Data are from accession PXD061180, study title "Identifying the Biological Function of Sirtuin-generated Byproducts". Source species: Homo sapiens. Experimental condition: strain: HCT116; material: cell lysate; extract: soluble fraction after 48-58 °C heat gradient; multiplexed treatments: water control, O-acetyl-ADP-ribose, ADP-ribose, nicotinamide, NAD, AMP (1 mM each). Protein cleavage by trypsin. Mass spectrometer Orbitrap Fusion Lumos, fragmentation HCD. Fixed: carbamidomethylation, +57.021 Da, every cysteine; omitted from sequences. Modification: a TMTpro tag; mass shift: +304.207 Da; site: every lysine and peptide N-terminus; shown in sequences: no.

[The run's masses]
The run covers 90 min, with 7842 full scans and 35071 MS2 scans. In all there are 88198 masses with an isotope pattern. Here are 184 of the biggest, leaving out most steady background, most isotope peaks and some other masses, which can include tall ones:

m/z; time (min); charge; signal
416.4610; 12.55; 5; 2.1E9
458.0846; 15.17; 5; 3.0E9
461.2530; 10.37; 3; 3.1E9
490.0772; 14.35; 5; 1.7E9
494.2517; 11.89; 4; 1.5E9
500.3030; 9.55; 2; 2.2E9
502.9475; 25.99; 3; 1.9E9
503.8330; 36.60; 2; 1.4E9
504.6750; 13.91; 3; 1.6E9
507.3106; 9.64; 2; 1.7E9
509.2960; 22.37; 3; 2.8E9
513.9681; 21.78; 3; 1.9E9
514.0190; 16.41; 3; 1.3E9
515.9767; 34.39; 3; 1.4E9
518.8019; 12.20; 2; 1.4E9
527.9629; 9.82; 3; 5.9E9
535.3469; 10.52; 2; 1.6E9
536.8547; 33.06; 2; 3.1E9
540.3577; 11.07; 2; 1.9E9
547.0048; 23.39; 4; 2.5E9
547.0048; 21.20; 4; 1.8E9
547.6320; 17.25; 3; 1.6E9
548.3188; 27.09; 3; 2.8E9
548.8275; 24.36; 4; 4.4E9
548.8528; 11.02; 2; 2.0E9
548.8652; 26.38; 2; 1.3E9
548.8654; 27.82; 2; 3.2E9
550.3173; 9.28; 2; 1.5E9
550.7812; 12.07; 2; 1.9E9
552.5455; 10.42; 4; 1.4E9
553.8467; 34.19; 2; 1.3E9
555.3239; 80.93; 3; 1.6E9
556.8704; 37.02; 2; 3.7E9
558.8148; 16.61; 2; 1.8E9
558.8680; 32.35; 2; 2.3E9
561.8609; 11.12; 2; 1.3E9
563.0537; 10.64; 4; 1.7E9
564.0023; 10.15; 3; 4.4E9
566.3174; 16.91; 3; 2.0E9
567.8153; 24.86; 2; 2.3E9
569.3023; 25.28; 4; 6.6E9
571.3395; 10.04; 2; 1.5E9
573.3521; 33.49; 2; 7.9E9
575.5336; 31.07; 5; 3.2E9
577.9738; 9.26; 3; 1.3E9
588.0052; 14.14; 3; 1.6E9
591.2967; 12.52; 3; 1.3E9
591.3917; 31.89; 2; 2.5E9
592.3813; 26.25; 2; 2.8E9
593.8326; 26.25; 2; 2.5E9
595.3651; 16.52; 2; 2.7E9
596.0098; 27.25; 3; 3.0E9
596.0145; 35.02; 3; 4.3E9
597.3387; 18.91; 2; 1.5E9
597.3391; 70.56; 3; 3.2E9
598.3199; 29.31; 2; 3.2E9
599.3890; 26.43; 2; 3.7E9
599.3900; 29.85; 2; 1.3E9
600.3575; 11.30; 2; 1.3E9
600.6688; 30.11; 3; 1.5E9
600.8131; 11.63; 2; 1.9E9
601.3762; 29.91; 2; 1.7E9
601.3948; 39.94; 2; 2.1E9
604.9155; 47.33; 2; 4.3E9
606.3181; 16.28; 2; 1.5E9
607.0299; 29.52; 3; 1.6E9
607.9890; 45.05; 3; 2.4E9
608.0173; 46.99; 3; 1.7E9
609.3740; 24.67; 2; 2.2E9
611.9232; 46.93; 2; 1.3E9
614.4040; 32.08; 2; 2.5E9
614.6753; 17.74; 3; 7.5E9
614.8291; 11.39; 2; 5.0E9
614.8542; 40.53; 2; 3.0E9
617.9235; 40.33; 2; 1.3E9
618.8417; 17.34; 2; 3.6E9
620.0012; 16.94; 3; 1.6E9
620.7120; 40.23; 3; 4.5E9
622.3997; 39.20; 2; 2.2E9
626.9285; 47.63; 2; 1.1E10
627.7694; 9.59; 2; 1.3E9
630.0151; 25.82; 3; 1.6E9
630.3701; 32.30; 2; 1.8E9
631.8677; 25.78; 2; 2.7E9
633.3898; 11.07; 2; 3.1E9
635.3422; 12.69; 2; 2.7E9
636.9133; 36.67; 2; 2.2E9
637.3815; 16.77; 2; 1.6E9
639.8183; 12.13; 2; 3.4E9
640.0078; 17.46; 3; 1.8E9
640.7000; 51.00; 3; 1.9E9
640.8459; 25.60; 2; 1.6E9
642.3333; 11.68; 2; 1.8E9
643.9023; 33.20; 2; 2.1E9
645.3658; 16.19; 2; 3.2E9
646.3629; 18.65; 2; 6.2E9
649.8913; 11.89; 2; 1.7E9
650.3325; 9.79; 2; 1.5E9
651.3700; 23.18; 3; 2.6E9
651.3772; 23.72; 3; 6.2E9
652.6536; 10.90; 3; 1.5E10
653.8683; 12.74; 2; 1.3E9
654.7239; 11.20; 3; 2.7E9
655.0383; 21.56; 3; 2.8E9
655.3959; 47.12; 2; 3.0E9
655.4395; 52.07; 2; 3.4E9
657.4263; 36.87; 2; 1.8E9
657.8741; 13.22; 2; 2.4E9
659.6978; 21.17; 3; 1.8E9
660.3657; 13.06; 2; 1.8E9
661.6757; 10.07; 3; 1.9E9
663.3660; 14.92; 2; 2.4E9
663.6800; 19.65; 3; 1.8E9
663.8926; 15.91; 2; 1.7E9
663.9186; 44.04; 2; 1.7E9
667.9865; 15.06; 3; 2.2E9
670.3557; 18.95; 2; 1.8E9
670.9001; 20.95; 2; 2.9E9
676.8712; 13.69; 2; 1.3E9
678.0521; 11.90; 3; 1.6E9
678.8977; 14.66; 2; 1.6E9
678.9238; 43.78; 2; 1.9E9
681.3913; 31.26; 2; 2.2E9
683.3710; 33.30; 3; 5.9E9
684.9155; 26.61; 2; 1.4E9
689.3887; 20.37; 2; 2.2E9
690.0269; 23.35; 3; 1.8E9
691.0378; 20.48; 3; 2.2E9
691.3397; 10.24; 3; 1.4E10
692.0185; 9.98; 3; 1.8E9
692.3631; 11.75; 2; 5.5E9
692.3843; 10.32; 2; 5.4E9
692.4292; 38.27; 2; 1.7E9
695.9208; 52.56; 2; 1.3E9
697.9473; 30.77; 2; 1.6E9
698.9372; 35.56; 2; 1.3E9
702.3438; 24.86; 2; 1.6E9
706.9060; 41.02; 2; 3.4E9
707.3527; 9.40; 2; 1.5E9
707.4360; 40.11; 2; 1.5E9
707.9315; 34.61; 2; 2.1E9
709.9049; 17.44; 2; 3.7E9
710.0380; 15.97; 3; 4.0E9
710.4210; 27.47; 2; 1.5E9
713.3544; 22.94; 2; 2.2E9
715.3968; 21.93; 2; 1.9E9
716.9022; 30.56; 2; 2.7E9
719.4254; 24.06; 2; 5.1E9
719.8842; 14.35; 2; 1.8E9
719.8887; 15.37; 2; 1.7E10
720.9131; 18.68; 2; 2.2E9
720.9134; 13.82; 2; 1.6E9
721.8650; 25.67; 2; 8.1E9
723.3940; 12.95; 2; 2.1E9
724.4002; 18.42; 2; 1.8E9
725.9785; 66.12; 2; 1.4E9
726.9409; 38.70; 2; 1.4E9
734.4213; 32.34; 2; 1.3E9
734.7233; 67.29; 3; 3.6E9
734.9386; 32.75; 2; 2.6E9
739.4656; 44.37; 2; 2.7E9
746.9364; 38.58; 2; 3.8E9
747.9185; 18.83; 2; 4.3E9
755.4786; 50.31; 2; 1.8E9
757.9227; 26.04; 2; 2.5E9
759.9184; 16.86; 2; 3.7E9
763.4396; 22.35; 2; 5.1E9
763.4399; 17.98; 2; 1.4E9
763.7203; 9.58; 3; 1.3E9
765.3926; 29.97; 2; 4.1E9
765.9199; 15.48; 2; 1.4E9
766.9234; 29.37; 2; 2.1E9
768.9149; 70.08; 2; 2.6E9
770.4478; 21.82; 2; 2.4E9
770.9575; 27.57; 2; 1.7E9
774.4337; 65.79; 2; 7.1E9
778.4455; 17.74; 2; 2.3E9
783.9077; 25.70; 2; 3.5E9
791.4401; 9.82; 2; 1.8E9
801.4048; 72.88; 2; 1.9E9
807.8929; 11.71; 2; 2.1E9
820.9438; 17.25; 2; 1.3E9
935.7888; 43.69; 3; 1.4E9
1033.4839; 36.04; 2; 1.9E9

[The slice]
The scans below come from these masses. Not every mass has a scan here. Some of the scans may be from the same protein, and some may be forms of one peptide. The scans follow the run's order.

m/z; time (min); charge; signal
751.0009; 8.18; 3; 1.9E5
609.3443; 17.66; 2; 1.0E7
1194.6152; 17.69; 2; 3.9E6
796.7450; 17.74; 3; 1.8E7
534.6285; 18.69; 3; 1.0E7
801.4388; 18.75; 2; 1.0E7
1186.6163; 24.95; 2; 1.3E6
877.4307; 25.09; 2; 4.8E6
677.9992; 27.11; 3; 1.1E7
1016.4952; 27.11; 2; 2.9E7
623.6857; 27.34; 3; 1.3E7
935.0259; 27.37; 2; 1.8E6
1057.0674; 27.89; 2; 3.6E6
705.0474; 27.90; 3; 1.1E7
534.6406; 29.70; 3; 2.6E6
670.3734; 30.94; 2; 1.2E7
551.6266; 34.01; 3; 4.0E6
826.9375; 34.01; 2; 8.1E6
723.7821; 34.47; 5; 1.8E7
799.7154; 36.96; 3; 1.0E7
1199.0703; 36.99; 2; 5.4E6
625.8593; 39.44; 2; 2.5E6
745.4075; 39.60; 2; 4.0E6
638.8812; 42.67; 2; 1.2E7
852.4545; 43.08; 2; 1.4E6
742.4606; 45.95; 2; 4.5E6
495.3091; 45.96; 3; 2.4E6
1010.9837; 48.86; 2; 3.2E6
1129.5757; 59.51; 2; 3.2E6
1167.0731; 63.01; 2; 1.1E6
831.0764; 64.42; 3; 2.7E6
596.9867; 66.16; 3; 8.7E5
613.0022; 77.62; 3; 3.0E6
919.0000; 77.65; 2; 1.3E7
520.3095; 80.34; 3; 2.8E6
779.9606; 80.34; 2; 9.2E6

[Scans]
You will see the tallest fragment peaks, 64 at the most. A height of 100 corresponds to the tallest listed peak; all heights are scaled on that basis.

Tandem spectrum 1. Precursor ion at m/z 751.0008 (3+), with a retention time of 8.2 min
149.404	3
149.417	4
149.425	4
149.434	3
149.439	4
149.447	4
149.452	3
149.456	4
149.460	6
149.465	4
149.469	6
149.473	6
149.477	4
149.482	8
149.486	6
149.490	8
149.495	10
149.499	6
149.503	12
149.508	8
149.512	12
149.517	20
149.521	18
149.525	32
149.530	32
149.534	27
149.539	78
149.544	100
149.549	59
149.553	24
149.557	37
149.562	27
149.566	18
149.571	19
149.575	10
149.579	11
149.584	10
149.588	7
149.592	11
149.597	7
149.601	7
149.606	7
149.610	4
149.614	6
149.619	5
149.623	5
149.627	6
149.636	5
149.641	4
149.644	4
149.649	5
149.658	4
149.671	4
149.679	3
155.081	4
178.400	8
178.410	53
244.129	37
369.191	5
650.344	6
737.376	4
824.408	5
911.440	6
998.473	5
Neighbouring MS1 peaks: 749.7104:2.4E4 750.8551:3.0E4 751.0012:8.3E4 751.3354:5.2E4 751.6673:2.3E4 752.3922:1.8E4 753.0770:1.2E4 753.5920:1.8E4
Plausible peptides:
* SSGNSSSSGSGSGSTSAGSSSPGA (0.90)
Source protein: Aspartyl/asparaginyl beta-hydroxylase (ASPH, Q12797)
Peak labels:
mz,ion
244.129,y3+
650.344,b4+
737.376,b5+
824.408,b6+
911.440,b7+
998.473,b8+

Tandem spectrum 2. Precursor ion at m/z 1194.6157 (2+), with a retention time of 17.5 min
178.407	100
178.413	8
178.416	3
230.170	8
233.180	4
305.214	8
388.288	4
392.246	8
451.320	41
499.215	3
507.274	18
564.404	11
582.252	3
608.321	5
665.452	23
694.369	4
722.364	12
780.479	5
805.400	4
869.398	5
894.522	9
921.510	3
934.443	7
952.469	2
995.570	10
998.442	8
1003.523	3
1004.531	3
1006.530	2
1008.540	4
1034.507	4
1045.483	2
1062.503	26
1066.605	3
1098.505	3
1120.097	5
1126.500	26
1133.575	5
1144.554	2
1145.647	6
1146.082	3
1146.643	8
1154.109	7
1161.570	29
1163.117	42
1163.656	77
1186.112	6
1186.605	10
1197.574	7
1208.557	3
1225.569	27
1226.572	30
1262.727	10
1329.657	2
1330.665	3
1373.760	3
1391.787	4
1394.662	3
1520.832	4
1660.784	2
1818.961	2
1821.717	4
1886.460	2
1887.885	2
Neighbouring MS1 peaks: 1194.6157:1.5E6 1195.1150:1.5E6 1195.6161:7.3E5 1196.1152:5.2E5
Plausible peptides:
* SDTNM[Oxidation]EQVPATNDTIK (0.99)
Source protein: Mitogen-activated protein kinase kinase kinase 7 (MAP3K7, O43318)
Peak labels:
mz,ion
305.214,tag ion
392.246,b1+
451.320,y1+
499.215,internal PATND
507.274,b2+
564.404,y2+
608.321,b3+
665.452,y3+
694.369,a4+
722.364,b4+
780.479,y4+
805.400,b5-CH4SO+
869.398,b5+
894.522,y5+
934.443,b6-CH4SO+
995.570,y6+
998.442,b6+
1062.503,b7-CH4SO+
1066.605,y7+
1098.505,a7+
1126.500,b7+
1145.647,y8-H2O+
1146.643,y8-NH3+
1161.570,b8-CH4SO+
1163.656,y8+
1197.574,a8+
1225.569,b8+
1226.572,b8+ M+1
1262.727,y9+
1329.657,b10-CH4SO+
1330.665,b10-CH4SO+ M+1
1373.760,y10-NH3+

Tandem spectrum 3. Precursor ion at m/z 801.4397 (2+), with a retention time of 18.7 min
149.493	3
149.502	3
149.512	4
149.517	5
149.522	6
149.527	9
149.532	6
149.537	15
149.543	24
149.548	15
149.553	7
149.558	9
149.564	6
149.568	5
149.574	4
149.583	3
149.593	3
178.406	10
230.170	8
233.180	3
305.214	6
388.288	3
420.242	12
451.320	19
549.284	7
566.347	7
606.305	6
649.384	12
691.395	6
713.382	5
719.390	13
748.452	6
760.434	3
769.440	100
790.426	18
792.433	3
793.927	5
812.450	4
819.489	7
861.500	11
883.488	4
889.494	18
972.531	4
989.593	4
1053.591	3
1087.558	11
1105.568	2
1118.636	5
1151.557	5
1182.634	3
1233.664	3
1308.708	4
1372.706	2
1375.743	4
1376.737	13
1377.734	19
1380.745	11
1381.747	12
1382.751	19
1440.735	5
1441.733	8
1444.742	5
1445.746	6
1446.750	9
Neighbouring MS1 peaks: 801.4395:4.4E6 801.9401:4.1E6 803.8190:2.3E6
Plausible peptides:
* DEGLAVM[Oxidation]DK (0.99)
Source protein: Aspartyl/asparaginyl beta-hydroxylase (ASPH, Q12797)
Peak labels:
mz,ion
305.214,tag ion
420.242,b1+
451.320,y1+
549.284,b2+
566.347,y2+
606.305,b3+
649.384,y3-CH4SO+
691.395,a4+
713.382,y3+
719.390,b4+
748.452,y4-CH4SO+
769.440,prec-CH4SO++
790.426,b5+
792.433,prec-H2O++
812.450,y4+
819.489,y5-CH4SO+
861.500,a6+
883.488,y5+
889.494,b6+
972.531,b7-CH4SO+
989.593,y7-CH4SO+
1053.591,y7+
1087.558,b8-CH4SO+
1118.636,y8-CH4SO+
1151.557,b8+
1182.634,y8+

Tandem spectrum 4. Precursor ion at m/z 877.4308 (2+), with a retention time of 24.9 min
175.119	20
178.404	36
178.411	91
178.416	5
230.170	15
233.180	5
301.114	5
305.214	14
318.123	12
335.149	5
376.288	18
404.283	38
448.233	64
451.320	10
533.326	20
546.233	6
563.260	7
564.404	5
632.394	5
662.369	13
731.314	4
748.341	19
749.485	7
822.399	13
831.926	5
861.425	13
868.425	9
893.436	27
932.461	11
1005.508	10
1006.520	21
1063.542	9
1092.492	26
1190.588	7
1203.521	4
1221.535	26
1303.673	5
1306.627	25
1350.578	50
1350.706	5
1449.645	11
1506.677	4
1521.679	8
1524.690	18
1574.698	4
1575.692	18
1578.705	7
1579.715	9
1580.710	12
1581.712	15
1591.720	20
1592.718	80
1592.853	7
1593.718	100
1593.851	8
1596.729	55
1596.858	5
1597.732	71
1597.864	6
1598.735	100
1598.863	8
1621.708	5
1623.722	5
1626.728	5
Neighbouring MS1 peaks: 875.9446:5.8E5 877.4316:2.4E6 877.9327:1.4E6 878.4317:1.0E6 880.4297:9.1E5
Plausible peptides:
* VEECALGQDLCR (0.99)
Source protein: Urokinase plasminogen activator surface receptor (PLAUR, Q03405)
Peak labels:
mz,ion
175.119,y1+
301.114,internal GQD
305.214,tag ion
318.123,y2-NH3+
335.149,y2+
376.288,a1+
404.283,b1+
448.233,y3+
533.326,b2+
546.233,y4-NH3+
563.260,y4+
662.369,b3+
731.314,y6-NH3+
748.341,y6+
822.399,b4+
861.425,y7+
868.425,prec-H2O++
893.436,b5+
932.461,y8+
1006.520,b6+
1063.542,b7+
1092.492,y9+
1203.521,y10-H2O+
1221.535,y10+
1306.627,b9+
1350.578,y11+

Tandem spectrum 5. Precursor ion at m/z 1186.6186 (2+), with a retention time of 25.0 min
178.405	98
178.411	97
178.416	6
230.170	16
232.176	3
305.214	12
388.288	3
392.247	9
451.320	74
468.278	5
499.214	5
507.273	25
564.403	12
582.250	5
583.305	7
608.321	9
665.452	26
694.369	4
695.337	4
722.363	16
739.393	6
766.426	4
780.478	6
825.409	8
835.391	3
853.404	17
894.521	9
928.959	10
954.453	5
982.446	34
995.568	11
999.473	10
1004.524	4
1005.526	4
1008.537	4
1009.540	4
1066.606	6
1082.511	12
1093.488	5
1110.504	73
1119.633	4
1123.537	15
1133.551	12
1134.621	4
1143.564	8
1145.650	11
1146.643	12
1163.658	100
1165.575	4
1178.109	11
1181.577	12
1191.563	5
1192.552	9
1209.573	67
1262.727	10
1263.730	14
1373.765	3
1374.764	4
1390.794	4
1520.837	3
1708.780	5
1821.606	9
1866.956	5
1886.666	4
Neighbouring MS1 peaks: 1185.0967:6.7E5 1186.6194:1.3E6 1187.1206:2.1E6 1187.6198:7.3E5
Relative to scan 2, the neutral mass is about 15.99 Da lighter. Recurring here: that scan's y2+, y3+, y4+, y5+, y6+, y7+, y8+ and y9+. Shifted by that mass: that scan's b5+ to 853.404, b6+ to 982.446, b7+ to 1110.504, b8+ to 1209.573.
Plausible peptides:
* SDTNMEQVPATNDTIK (0.99)
Source protein: Mitogen-activated protein kinase kinase kinase 7 (MAP3K7, O43318)
Peak labels:
mz,ion
305.214,tag ion
392.247,b1+
451.320,y1+
499.214,internal PATND
507.273,b2+
564.403,y2+
608.321,b3+
665.452,y3+
694.369,a4+
722.363,b4+
780.478,y4+
825.409,a5+
835.391,b5-H2O+
853.404,b5+
894.521,y5+
954.453,a6+
982.446,b6+
995.568,y6+
1066.606,y7+
1082.511,a7+
1093.488,b7-NH3+
1110.504,b7+
1145.650,y8-H2O+
1163.658,y8+
1178.109,prec-NH3++
1181.577,a8+
1191.563,b8-H2O+
1192.552,b8-NH3+
1209.573,b8+
1262.727,y9+
1263.730,y9+ M+1
1373.765,y10-NH3+
1374.764,y10-NH3+ M+1
1390.794,y10+

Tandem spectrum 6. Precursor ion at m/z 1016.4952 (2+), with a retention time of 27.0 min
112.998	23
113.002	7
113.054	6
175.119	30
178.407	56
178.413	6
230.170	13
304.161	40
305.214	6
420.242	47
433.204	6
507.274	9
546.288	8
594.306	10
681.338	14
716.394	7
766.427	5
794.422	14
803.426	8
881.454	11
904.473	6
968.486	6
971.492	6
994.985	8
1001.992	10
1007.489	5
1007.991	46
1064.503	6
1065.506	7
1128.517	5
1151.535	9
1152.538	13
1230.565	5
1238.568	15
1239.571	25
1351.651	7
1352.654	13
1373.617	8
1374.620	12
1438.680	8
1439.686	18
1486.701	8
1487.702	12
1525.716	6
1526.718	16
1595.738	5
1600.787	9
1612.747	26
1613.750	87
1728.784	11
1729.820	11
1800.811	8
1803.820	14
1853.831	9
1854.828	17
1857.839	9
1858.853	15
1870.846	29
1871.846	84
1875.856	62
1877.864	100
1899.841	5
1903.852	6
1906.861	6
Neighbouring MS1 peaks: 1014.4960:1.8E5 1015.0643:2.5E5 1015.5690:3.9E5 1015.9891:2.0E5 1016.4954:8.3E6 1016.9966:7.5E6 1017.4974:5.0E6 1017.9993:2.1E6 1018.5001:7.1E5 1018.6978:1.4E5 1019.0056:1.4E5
Plausible peptides:
* DSSSLSSCTSGILEER (0.99)
Source protein: Cdc42 effector protein 4 (CDC42EP4, Q9H3Q1)
Peak labels:
mz,ion
175.119,y1+
304.161,y2+
305.214,tag ion
420.242,b1+
433.204,y3+
507.274,b2+
546.288,y4+
594.306,b3+
681.338,b4+
716.394,y6+
766.427,a5+
794.422,b5+
803.426,y7+
881.454,b6+
904.473,y8+
968.486,b7+
1007.489,prec-H2O++
1064.503,y9+
1065.506,y9+ M+1
1128.517,b8+
1151.535,y10+
1238.568,y11+
1351.651,y12+
1373.617,b11+
1374.620,b11+ M+1
1438.680,y13+
1486.701,b12+
1487.702,b12+ M+1
1525.716,y14+
1612.747,y15+

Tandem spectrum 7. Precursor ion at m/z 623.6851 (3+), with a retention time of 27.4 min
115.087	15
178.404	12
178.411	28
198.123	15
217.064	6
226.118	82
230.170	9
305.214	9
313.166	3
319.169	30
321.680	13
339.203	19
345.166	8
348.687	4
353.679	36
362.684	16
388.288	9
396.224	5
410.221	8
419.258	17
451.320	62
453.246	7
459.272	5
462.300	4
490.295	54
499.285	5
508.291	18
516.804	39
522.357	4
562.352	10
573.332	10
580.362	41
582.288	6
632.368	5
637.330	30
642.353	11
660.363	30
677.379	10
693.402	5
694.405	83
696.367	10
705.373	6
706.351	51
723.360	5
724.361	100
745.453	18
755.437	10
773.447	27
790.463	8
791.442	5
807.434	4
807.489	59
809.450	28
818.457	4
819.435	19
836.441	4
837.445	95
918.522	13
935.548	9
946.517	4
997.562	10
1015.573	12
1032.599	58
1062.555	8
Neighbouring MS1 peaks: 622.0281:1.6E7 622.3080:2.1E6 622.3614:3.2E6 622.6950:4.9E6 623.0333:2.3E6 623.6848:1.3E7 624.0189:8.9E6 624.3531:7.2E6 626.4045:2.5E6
Plausible peptides:
* NAM[Oxidation]SLPQLNEK (0.99)
Source protein: Cdc42 effector protein 4 (CDC42EP4, Q9H3Q1)
Peak labels:
mz,ion
198.123,internal PQ-CO
226.118,internal PQ
305.214,tag ion
339.203,internal LPQ
419.258,b1+
451.320,y1+
453.246,internal PQLN
459.272,y5-H2O++
462.300,a2+
490.295,b2+
508.291,y6-NH3++
516.804,y6++
562.352,y2-H2O+
573.332,b3-CH4SO+
580.362,y2+
582.288,internal PQLNE
637.330,b3+
660.363,b4-CH4SO+
677.379,y3-NH3+
694.405,y3+
696.367,a4+
706.351,b4-H2O+
724.361,b4+
773.447,b5-CH4SO+
790.463,y4-NH3+
807.489,y4+
809.450,a5+
819.435,b5-H2O+
837.445,b5+
918.522,y5-NH3+
935.548,y5+
1015.573,y6-NH3+
1032.599,y6+
1062.555,b7+

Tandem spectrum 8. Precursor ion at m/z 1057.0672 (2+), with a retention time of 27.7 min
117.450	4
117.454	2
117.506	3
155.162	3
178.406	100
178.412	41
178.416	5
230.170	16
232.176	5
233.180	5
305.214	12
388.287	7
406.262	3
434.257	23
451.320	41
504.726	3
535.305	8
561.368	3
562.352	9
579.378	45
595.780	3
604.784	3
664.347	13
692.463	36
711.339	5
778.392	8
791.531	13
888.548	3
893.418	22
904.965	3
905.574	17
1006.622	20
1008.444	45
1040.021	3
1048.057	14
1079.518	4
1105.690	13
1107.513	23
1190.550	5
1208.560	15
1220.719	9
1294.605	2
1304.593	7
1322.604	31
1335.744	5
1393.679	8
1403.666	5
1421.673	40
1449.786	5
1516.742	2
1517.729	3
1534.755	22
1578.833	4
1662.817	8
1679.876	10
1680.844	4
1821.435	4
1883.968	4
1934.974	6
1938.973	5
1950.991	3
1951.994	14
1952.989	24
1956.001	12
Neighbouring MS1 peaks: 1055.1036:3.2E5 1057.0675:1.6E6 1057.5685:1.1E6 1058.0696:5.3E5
Plausible peptides:
* ETENDDVTNVIQK (0.99)
Source protein: Importin-8 (IPO8, O15397)
Peak labels:
mz,ion
305.214,tag ion
406.262,a1+
434.257,b1+
451.320,y1+
535.305,b2+
561.368,y2-H2O+
562.352,y2-NH3+
579.378,y2+
664.347,b3+
692.463,y3+
778.392,b4+
791.531,y4+
888.548,y5-NH3+
893.418,b5+
905.574,y5+
1006.622,y6+
1008.444,b6+
1048.057,prec-H2O++
1079.518,a7+
1105.690,y7+
1107.513,b7+
1190.550,b8-H2O+
1208.560,b8+
1220.719,y8+
1294.605,a9+
1304.593,b9-H2O+
1322.604,b9+
1335.744,y9+
1393.679,a10+
1403.666,b10-H2O+
1421.673,b10+
1449.786,y10+
1516.742,b11-H2O+
1517.729,b11-NH3+
1534.755,b11+
1578.833,y11+
1662.817,b12+
1679.876,y12+

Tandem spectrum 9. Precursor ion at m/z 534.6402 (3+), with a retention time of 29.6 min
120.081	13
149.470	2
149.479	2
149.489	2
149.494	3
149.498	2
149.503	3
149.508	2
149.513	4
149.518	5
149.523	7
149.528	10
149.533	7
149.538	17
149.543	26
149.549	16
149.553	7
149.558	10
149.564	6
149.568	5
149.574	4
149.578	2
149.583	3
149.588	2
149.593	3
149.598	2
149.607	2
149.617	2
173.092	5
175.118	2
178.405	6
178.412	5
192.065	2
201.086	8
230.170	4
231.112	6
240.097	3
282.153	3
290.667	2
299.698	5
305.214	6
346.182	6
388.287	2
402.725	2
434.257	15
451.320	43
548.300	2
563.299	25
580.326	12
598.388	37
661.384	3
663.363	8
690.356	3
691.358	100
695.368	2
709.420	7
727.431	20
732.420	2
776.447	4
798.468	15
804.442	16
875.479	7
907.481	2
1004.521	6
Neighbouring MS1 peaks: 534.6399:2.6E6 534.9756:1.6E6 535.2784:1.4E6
Plausible peptides:
* EEQIAEFK (0.99)
Source protein: Calmodulin-1 (CALM1, P0DP23)
Peak labels:
mz,ion
120.081,imm. F
173.092,internal AE-CO
201.086,internal AE
299.698,y2++
305.214,tag ion
434.257,b1+
451.320,y1+
563.299,b2+
598.388,y2+
663.363,a3+
691.358,b3+
709.420,y3-H2O+
727.431,y3+
776.447,a4+
798.468,y4+
804.442,b4+
875.479,b5+
1004.521,b6+

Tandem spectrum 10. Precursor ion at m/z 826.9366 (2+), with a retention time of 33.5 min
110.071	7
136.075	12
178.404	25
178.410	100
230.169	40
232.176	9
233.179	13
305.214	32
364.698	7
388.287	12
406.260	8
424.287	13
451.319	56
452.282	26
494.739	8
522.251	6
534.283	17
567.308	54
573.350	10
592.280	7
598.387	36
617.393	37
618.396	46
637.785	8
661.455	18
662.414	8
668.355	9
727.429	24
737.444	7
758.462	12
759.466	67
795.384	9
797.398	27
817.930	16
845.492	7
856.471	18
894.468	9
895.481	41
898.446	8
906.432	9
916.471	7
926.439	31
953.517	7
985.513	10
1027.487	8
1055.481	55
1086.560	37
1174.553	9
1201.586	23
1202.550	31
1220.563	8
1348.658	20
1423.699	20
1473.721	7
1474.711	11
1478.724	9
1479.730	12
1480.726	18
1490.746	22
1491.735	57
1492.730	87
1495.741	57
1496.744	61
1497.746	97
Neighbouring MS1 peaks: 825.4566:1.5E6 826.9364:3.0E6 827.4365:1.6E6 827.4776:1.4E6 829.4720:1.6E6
Plausible peptides:
* FDTEEEFK (0.99)
Source protein: Arginine--tRNA ligase, cytoplasmic (RARS1, P54136)
Peak labels:
mz,ion
305.214,tag ion
424.287,a1+
451.319,y1+
452.282,b1+
567.308,b2+
598.387,y2+
668.355,b3+
727.429,y3+
797.398,b4+
817.930,prec-H2O++
856.471,y4+
898.446,a5+
926.439,b5+
985.513,y5+
1027.487,a6+
1055.481,b6+
1086.560,y6+
1174.553,a7+
1201.586,y7+
1202.550,b7+

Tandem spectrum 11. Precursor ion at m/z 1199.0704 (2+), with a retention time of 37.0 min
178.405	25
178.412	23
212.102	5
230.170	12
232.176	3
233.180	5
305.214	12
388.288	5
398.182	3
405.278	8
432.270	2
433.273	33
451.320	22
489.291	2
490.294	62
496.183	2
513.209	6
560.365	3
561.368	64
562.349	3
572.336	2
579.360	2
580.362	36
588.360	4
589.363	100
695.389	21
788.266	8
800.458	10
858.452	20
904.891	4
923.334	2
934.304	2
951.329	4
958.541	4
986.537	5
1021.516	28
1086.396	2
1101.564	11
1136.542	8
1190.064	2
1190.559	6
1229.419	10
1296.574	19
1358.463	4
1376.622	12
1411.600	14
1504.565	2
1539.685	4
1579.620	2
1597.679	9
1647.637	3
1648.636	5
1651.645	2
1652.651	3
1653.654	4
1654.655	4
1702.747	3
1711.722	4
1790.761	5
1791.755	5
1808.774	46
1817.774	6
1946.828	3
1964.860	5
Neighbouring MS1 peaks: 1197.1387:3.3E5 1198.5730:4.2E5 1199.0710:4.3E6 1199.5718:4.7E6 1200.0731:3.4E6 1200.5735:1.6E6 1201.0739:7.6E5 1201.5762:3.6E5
Plausible peptides:
* QGVPNWDCDYYDEK (0.99)
Source protein: Methionine--tRNA ligase, mitochondrial (MARS2, Q96GW9)
Peak labels:
mz,ion
212.102,internal PN
305.214,tag ion
398.182,internal PNW
405.278,a1+
433.273,b1+
451.320,y1+
490.294,b2+
513.209,internal PNWD
561.368,a3+
562.349,y2-H2O+
572.336,b3-NH3+
580.362,y2+
589.363,b3+
695.389,y3+
788.266,internal PNWDCD
800.458,b5+
858.452,y4+
904.891,y11++
958.541,a6+
986.537,b6+
1021.516,y5+
1101.564,b7+
1136.542,y6+
1190.064,prec-H2O++
1190.559,prec-NH3++
1296.574,y7+
1376.622,b9+
1411.600,y8+
1539.685,b10+
1597.679,y9+
1702.747,b11+
1711.722,y10+
1790.761,y11-H2O+
1791.755,y11-NH3+
1808.774,y11+
1817.774,b12+
1946.828,b13+
1964.860,y13+

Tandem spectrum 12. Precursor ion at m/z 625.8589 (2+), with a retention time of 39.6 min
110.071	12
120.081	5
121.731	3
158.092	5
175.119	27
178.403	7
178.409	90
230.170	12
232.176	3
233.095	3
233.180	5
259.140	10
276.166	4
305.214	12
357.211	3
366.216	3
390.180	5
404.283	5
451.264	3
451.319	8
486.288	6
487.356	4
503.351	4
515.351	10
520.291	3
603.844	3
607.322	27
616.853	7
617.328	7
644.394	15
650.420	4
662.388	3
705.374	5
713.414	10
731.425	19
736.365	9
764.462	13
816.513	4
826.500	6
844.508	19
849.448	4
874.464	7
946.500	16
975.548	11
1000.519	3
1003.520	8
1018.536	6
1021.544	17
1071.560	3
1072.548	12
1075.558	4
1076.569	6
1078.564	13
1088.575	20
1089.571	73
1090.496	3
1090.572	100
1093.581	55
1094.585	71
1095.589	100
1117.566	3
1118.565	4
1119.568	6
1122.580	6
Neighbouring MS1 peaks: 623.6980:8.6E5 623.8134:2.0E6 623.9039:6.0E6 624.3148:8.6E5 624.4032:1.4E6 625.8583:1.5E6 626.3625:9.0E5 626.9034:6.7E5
Plausible peptides:
* PIESLMTR (0.99)
Source protein: Mitogen-activated protein kinase kinase kinase 7 (MAP3K7, O43318)
Peak labels:
mz,ion
158.092,y1-NH3+
175.119,y1+
259.140,y2-NH3+
276.166,y2+
305.214,tag ion
390.180,y3-NH3+
487.356,a2+
515.351,b2+
520.291,y4+
607.322,y5+
616.853,prec-H2O++
644.394,b3+
713.414,b4-H2O+
731.425,b4+
736.365,y6+
816.513,a5+
826.500,b5-H2O+
844.508,b5+
849.448,y7+
975.548,b6+

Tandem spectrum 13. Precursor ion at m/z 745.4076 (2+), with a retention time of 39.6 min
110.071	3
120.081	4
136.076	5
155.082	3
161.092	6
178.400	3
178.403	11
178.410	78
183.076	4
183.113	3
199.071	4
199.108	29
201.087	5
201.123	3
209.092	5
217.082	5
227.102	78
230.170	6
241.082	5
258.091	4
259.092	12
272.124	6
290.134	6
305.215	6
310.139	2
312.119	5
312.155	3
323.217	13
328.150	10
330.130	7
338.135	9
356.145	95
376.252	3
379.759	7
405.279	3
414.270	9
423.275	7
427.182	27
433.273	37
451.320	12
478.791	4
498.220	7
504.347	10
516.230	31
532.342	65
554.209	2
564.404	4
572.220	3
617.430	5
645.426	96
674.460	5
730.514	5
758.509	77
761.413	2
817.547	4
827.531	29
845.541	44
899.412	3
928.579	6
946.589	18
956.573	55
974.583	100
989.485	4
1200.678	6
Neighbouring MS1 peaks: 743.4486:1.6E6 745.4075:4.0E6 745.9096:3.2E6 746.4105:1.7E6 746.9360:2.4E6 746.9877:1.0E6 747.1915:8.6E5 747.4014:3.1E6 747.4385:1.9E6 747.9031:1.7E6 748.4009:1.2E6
Plausible peptides:
* QVLLSEPEEAA (0.99)
Source protein: Acylamino-acid-releasing enzyme (APEH, P13798)
Peak labels:
mz,ion
161.092,y2+
183.076,internal EA-H2O
183.113,internal LS-H2O
199.071,internal SE-H2O
199.108,internal EP-CO
201.087,internal EA
201.123,internal LS
209.092,internal EP-H2O
217.082,internal SE
227.102,internal EP
241.082,internal EE-H2O
259.092,internal EE
272.124,y3-H2O+
290.134,y3+
305.215,tag ion
312.119,internal EEA-H2O
330.130,internal EEA
338.135,internal EPE-H2O
356.145,internal EPE
405.279,a1+
427.182,internal PEEA
433.273,b1+
498.220,y5-H2O+
504.347,a2+
516.230,y5+
532.342,b2+
617.430,a3+
645.426,b3+
730.514,a4+
758.509,b4+
817.547,a5+
827.531,b5-H2O+
845.541,b5+
946.589,a6+
956.573,b6-H2O+
974.583,b6+
1200.678,b8+

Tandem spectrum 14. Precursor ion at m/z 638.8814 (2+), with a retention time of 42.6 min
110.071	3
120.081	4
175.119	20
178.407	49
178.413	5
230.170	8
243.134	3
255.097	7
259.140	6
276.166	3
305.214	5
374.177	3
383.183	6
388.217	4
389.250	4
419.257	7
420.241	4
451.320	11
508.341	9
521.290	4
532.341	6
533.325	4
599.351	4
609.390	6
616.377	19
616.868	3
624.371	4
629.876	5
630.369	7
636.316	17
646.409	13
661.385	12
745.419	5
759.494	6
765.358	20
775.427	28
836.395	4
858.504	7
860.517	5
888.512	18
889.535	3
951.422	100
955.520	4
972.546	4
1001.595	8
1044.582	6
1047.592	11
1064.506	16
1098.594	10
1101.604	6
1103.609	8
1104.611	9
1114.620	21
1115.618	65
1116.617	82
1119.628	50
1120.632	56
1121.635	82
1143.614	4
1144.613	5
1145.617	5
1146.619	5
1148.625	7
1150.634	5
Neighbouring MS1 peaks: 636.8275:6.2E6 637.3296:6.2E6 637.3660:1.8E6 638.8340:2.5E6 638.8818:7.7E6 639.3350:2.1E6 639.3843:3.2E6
Plausible peptides: unassigned

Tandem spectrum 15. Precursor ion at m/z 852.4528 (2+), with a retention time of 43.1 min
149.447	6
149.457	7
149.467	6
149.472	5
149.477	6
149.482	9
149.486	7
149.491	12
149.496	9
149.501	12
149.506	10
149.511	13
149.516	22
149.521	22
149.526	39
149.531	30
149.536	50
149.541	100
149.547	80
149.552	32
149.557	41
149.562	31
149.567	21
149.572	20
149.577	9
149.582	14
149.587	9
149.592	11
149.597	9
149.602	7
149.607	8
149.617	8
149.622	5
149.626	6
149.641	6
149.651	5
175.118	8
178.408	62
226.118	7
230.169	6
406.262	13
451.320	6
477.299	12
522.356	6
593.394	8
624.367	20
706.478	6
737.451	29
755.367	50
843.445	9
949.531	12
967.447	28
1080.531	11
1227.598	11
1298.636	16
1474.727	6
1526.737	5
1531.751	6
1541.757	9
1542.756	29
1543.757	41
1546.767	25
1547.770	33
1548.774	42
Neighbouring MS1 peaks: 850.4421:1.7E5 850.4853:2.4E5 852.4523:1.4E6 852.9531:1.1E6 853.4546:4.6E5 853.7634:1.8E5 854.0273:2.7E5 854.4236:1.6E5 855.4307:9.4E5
Plausible peptides: unassigned

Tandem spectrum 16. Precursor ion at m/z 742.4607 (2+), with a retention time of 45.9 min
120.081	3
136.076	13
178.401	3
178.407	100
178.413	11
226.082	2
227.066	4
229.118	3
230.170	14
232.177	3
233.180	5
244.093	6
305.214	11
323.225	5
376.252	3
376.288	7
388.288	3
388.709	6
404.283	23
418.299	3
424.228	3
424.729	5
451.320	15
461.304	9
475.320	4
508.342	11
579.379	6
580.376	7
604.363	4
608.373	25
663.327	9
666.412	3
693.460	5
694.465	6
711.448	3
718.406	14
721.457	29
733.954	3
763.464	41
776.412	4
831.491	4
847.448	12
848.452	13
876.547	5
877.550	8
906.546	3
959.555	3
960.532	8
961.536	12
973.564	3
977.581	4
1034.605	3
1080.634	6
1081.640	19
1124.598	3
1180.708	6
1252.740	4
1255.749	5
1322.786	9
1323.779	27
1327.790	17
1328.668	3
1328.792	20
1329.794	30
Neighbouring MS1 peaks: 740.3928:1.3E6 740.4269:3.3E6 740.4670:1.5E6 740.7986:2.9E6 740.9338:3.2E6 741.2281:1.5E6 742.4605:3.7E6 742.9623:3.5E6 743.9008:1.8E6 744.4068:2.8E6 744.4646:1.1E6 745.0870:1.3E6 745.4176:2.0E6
Plausible peptides:
* VGFLPSAGK (0.99)
Source protein: Acylamino-acid-releasing enzyme (APEH, P13798)
Peak labels:
mz,ion
120.081,imm. F
305.214,tag ion
376.288,a1+
404.283,b1+
451.320,y1+
461.304,b2+
508.342,y2+
579.379,y3+
580.376,a3+
608.373,b3+
666.412,y4+
693.460,a4+
721.457,b4+
763.464,y5+
876.547,y6+
1080.634,y8+

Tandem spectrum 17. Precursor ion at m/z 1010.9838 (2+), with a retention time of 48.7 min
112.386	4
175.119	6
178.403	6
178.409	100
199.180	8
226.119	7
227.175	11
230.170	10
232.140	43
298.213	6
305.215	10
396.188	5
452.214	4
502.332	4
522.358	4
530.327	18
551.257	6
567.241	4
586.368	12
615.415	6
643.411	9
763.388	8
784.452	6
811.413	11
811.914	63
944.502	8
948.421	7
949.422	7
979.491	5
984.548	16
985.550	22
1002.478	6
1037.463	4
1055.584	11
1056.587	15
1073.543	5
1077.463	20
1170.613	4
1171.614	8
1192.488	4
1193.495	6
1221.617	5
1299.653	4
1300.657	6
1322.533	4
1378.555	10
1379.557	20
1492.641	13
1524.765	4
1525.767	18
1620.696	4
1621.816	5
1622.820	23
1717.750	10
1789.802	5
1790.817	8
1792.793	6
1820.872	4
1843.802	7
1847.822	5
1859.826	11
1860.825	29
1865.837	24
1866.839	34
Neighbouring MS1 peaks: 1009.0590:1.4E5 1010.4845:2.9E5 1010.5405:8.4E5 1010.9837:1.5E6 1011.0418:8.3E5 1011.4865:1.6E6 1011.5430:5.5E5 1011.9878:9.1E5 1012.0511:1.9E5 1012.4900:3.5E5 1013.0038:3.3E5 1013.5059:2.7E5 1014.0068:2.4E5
Plausible peptides:
* PQLGEDEFSYGFDGR (0.99)
Source protein: Heterogeneous nuclear ribonucleoprotein U-like protein 2 (HNRNPUL2, Q1KMD3)
Peak labels:
mz,ion
175.119,y1+
232.140,y2+
305.215,tag ion
502.332,a2+
530.327,b2+
551.257,y5+
615.415,a3+
643.411,b3+
944.502,b6+
948.421,y8+
949.422,y8+ M+1
1002.478,prec-NH3++
1073.543,b7+
1077.463,y9+
1192.488,y10+
1378.555,y12+

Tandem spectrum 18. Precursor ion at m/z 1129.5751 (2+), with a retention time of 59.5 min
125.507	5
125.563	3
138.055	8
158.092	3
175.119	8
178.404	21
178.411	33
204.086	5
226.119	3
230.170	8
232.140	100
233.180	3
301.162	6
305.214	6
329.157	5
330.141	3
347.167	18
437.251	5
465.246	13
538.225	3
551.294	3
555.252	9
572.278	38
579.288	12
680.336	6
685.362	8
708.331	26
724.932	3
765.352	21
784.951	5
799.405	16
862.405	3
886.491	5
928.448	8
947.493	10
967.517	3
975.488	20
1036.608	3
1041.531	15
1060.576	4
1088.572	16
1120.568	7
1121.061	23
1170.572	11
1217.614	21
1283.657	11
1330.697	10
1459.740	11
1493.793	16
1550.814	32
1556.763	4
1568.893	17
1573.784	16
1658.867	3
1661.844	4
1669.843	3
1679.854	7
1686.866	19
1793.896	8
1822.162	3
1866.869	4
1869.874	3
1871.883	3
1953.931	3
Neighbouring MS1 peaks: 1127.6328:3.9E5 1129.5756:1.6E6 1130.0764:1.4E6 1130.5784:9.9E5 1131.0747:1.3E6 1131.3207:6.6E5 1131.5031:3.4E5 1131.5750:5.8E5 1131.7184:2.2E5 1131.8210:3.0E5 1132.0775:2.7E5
Plausible peptides:
* CNEGPILELENLPQN[Deamidated]GR (0.99)
Source protein: Urokinase plasminogen activator surface receptor (PLAUR, Q03405)
Peak labels:
mz,ion
158.092,y1-NH3+
175.119,y1+
226.119,internal PQ
232.140,y2+
305.214,tag ion
329.157,y3-H2O+
330.141,y3-NH3+
347.167,y3+
437.251,a1+
465.246,b1+
551.294,a2+
555.252,y5-NH3+
572.278,y5+
579.288,b2+
680.336,a3+
685.362,y6+
708.331,b3+
765.352,b4+
799.405,y7+
862.405,b5+
928.448,y8+
947.493,a6+
975.488,b6+
1041.531,y9+
1060.576,a7+
1088.572,b7+
1120.568,prec-H2O++
1121.061,prec-NH3++
1170.572,y10+
1217.614,b8+
1283.657,y11+
1330.697,b9+
1459.740,b10+
1493.793,y13+
1550.814,y14+
1556.763,b11-NH3+
1573.784,b11+
1658.867,a12+
1661.844,y15-H2O+
1669.843,b12-NH3+
1679.854,y15+
1686.866,b12+
1793.896,y16+

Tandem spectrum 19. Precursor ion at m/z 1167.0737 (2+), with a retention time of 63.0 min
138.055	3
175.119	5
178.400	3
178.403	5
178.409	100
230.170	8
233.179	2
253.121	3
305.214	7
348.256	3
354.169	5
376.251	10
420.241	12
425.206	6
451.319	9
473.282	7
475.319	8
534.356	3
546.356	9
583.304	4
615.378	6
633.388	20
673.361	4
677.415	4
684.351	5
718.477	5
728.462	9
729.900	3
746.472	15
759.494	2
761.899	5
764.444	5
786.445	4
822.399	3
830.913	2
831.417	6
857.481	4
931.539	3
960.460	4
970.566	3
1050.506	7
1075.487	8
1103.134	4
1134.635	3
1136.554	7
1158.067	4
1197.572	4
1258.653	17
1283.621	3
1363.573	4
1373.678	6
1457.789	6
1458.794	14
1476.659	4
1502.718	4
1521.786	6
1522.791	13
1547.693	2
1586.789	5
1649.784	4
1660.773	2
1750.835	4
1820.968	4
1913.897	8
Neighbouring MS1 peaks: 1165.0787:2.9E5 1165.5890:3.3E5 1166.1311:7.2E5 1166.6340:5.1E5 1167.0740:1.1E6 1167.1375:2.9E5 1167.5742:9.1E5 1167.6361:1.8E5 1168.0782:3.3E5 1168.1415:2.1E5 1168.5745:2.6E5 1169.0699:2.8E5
Plausible peptides:
* DELCLDFPCDSPEK (0.70)
Source protein: Syntabulin (SYBU, Q9NX95), if the peptide is right
Peak labels:
mz,ion
305.214,tag ion
420.241,b1+
451.319,y1+
677.415,y3+
764.444,y4+
822.399,b4+
1050.506,b6+
1136.554,y7+
1158.067,prec-H2O++
1197.572,b7+
1283.621,y8+
1913.897,y13+

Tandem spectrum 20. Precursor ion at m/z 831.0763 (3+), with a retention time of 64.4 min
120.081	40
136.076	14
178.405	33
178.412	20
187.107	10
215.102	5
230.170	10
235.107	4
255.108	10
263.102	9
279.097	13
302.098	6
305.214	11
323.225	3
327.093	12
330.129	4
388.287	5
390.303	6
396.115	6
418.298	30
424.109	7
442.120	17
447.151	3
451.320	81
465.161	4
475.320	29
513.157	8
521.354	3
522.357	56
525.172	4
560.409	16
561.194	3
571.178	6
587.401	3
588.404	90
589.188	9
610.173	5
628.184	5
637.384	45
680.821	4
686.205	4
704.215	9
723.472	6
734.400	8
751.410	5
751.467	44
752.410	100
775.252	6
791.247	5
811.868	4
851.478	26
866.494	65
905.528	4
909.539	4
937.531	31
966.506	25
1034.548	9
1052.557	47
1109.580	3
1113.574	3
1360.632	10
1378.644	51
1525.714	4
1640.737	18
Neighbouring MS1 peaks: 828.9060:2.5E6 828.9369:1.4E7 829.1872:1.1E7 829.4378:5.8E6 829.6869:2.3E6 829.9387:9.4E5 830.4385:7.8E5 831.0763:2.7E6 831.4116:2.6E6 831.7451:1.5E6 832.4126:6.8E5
Plausible peptides:
* LGIYDADGD[Dehydrated]GDFDVDDAK (0.45)
* LGIYDADGDGD[Dehydrated]FDVDDAK (0.45)
The fragments leave the site open.
Source protein: Aspartyl/asparaginyl beta-hydroxylase (ASPH, Q12797)
Peak labels (first sequence):
mz,ion
120.081,imm. F
136.076,imm. Y
187.107,internal DV-CO
215.102,internal DV
235.107,internal DF-CO
263.102,internal DF
279.097,internal YD
302.098,internal DAD
305.214,tag ion
327.093,internal DGD[Dehydrated]G
330.129,internal DVD
390.303,a1+
418.298,b1+
451.320,y1+
465.161,internal YDAD
475.320,b2+
522.357,y2+
560.409,a3+
588.404,b3+
637.384,y3+
723.472,a4+
734.400,y4-H2O+
751.467,b4+
752.410,y4+
851.478,y5+
866.494,b5+
909.539,a6+
937.531,b6+
966.506,y6+
1034.548,b7-H2O+
1052.557,b7+
1109.580,b8+
1113.574,y7+
1360.632,b11-H2O+
1378.644,b11+
1525.714,b12+
1640.737,b13+

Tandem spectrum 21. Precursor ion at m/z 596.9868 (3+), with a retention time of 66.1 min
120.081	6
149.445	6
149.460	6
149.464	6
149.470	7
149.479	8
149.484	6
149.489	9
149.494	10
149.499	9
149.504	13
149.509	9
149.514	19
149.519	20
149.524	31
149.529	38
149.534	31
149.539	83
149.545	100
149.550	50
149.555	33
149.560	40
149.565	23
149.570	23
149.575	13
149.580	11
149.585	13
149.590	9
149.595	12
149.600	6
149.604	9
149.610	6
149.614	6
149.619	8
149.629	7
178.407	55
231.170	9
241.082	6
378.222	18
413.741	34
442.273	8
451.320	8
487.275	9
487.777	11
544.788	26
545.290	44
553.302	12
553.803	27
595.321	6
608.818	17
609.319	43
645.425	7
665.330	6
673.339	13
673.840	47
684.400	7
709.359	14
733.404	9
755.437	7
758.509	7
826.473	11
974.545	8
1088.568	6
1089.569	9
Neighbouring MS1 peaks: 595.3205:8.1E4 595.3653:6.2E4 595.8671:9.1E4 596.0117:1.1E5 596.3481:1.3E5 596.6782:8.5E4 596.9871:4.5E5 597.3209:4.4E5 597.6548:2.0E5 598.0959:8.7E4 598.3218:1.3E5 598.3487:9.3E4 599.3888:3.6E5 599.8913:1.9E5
Plausible peptides: unassigned

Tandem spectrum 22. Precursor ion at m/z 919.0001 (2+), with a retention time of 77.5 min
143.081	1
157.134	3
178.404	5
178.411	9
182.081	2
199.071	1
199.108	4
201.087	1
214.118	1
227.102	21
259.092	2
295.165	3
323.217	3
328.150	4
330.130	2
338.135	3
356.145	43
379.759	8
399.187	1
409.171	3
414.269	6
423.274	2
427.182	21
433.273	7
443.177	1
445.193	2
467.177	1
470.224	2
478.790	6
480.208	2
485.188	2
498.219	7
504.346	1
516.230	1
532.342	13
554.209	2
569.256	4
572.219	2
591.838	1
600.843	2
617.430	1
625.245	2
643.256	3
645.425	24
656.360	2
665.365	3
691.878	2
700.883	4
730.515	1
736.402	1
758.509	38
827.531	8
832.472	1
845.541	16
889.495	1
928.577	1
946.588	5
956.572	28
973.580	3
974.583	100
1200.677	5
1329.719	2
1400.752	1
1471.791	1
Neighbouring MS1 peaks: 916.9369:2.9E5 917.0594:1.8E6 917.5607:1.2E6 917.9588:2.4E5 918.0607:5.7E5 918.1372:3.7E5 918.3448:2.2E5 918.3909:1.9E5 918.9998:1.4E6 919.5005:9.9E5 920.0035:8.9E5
Against scan 13, the neutral mass is about 347.18 Da heavier. Recurring here: that scan's b1+, b2+, b3+, b4+, b5+, b6+ and b8+.
Plausible peptides:
* QVLLSEPEEAAALY (0.99)
Source protein: Acylamino-acid-releasing enzyme (APEH, P13798)
Peak labels:
mz,ion
143.081,internal AA
182.081,y1+
199.108,internal EP-CO
201.087,internal EA
214.118,internal AAA
227.102,internal EP
259.092,internal EE
295.165,y2+
330.130,internal EEA
338.135,internal EPE-H2O
356.145,internal EPE
427.182,internal PEEA
433.273,b1+
443.177,internal SEPE
485.188,internal EPEE
498.219,internal PEEAA
504.346,a2+
532.342,b2+
569.256,internal PEEAAA
617.430,a3+
645.425,b3+
730.515,a4+
758.509,b4+
827.531,b5-H2O+
845.541,b5+
946.588,a6+
956.572,b6-H2O+
974.583,b6+
1200.677,b8+
1329.719,b9+
1400.752,b10+
1471.791,b11+

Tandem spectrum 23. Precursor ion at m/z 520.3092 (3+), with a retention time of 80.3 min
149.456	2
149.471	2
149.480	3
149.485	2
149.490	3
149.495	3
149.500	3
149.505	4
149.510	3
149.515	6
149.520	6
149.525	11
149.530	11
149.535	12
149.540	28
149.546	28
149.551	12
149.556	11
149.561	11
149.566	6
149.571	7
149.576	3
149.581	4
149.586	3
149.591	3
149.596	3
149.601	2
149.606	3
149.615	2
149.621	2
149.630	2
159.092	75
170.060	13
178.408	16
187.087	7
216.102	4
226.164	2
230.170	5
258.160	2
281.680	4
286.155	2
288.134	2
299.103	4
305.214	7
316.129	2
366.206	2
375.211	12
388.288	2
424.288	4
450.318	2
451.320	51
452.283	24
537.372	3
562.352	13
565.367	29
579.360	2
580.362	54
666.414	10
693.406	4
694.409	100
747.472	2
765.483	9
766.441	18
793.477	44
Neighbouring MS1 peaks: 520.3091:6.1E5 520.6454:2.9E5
Plausible peptides:
* FLEVWEK (0.98)
Source protein: Acylamino-acid-releasing enzyme (APEH, P13798)
Peak labels:
mz,ion
159.092,imm. W
226.164,y1++
258.160,internal VW-CO
281.680,y2-H2O++
286.155,internal VW
288.134,internal WE-CO
305.214,tag ion
316.129,internal WE
375.211,y3-NH3++
424.288,a1+
451.320,y1+
452.283,b1+
537.372,a2+
562.352,y2-H2O+
565.367,b2+
580.362,y2+
666.414,a3+
694.409,b3+
765.483,a4+
766.441,y3+
793.477,b4+

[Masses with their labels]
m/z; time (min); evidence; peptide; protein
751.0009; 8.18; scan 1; SSGNSSSSGSGSGSTSAGSSSPGA; ASPH
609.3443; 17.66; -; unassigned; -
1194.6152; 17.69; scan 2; SDTNM[Oxidation]EQVPATNDTIK; MAP3K7
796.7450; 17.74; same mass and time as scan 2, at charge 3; SDTNM[Oxidation]EQVPATNDTIK; MAP3K7
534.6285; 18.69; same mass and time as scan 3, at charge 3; DEGLAVM[Oxidation]DK; ASPH
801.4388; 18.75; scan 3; DEGLAVM[Oxidation]DK; ASPH
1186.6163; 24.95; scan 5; SDTNMEQVPATNDTIK; MAP3K7
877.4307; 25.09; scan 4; VEECALGQDLCR; PLAUR
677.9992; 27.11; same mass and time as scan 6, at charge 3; DSSSLSSCTSGILEER; CDC42EP4
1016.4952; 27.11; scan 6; DSSSLSSCTSGILEER; CDC42EP4
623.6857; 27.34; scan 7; NAM[Oxidation]SLPQLNEK; CDC42EP4
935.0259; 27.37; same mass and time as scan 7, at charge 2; NAM[Oxidation]SLPQLNEK; CDC42EP4
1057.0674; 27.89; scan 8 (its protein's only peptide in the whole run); ETENDDVTNVIQK; IPO8 (rests on one peptide)
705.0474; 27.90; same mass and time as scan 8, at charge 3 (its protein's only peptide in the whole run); ETENDDVTNVIQK; IPO8 (rests on one peptide)
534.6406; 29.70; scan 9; EEQIAEFK; CALM1
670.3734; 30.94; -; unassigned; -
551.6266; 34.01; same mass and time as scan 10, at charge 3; FDTEEEFK; RARS1
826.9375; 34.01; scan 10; FDTEEEFK; RARS1
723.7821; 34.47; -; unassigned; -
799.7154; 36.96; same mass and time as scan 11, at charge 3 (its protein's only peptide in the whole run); QGVPNWDCDYYDEK; MARS2 (rests on one peptide)
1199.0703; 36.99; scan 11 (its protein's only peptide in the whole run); QGVPNWDCDYYDEK; MARS2 (rests on one peptide)
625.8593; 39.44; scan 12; PIESLMTR; MAP3K7
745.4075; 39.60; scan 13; QVLLSEPEEAA; APEH
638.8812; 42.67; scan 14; unassigned; -
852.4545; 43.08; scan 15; unassigned; -
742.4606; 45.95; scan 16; VGFLPSAGK; APEH
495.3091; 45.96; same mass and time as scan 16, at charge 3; VGFLPSAGK; APEH
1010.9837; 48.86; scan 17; PQLGEDEFSYGFDGR; HNRNPUL2
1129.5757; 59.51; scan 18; CNEGPILELENLPQN[Deamidated]GR; PLAUR
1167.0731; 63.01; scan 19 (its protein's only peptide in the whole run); DELCLDFPCDSPEK (uncertain); SYBU, if the peptide is right (rests on one peptide)
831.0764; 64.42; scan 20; LGIYDADGD[Dehydrated]GDFDVDDAK (site uncertain); ASPH
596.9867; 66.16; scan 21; unassigned; -
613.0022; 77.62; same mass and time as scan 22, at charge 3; QVLLSEPEEAAALY; APEH
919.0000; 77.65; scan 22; QVLLSEPEEAAALY; APEH
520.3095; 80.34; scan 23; FLEVWEK; APEH
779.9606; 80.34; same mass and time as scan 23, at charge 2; FLEVWEK; APEH

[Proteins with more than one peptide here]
- Scans 1, 3 and 20: 3 peptides of Aspartyl/asparaginyl beta-hydroxylase (ASPH, Q12797). These scans cover residues 9-32, 87-104 and 599-607 of its 758 residues.
- Scans 2, 5 and 12: 2 peptides of Mitogen-activated protein kinase kinase kinase 7 (MAP3K7, O43318). These scans cover residues 258-265 and 331-346 of its 606 residues.
- Scans 4 and 18: 2 peptides of Urokinase plasminogen activator surface receptor (PLAUR, Q03405). These scans cover residues 36-47 and 198-214 of its 335 residues.
- Scans 6 and 7: 2 peptides of Cdc42 effector protein 4 (CDC42EP4, Q9H3Q1). These scans cover residues 115-125 and 306-321 of its 356 residues.
- Scans 13, 16, 22 and 23: 4 peptides of Acylamino-acid-releasing enzyme (APEH, P13798). These scans cover residues 4-17, 120-126 and 435-443 of its 732 residues.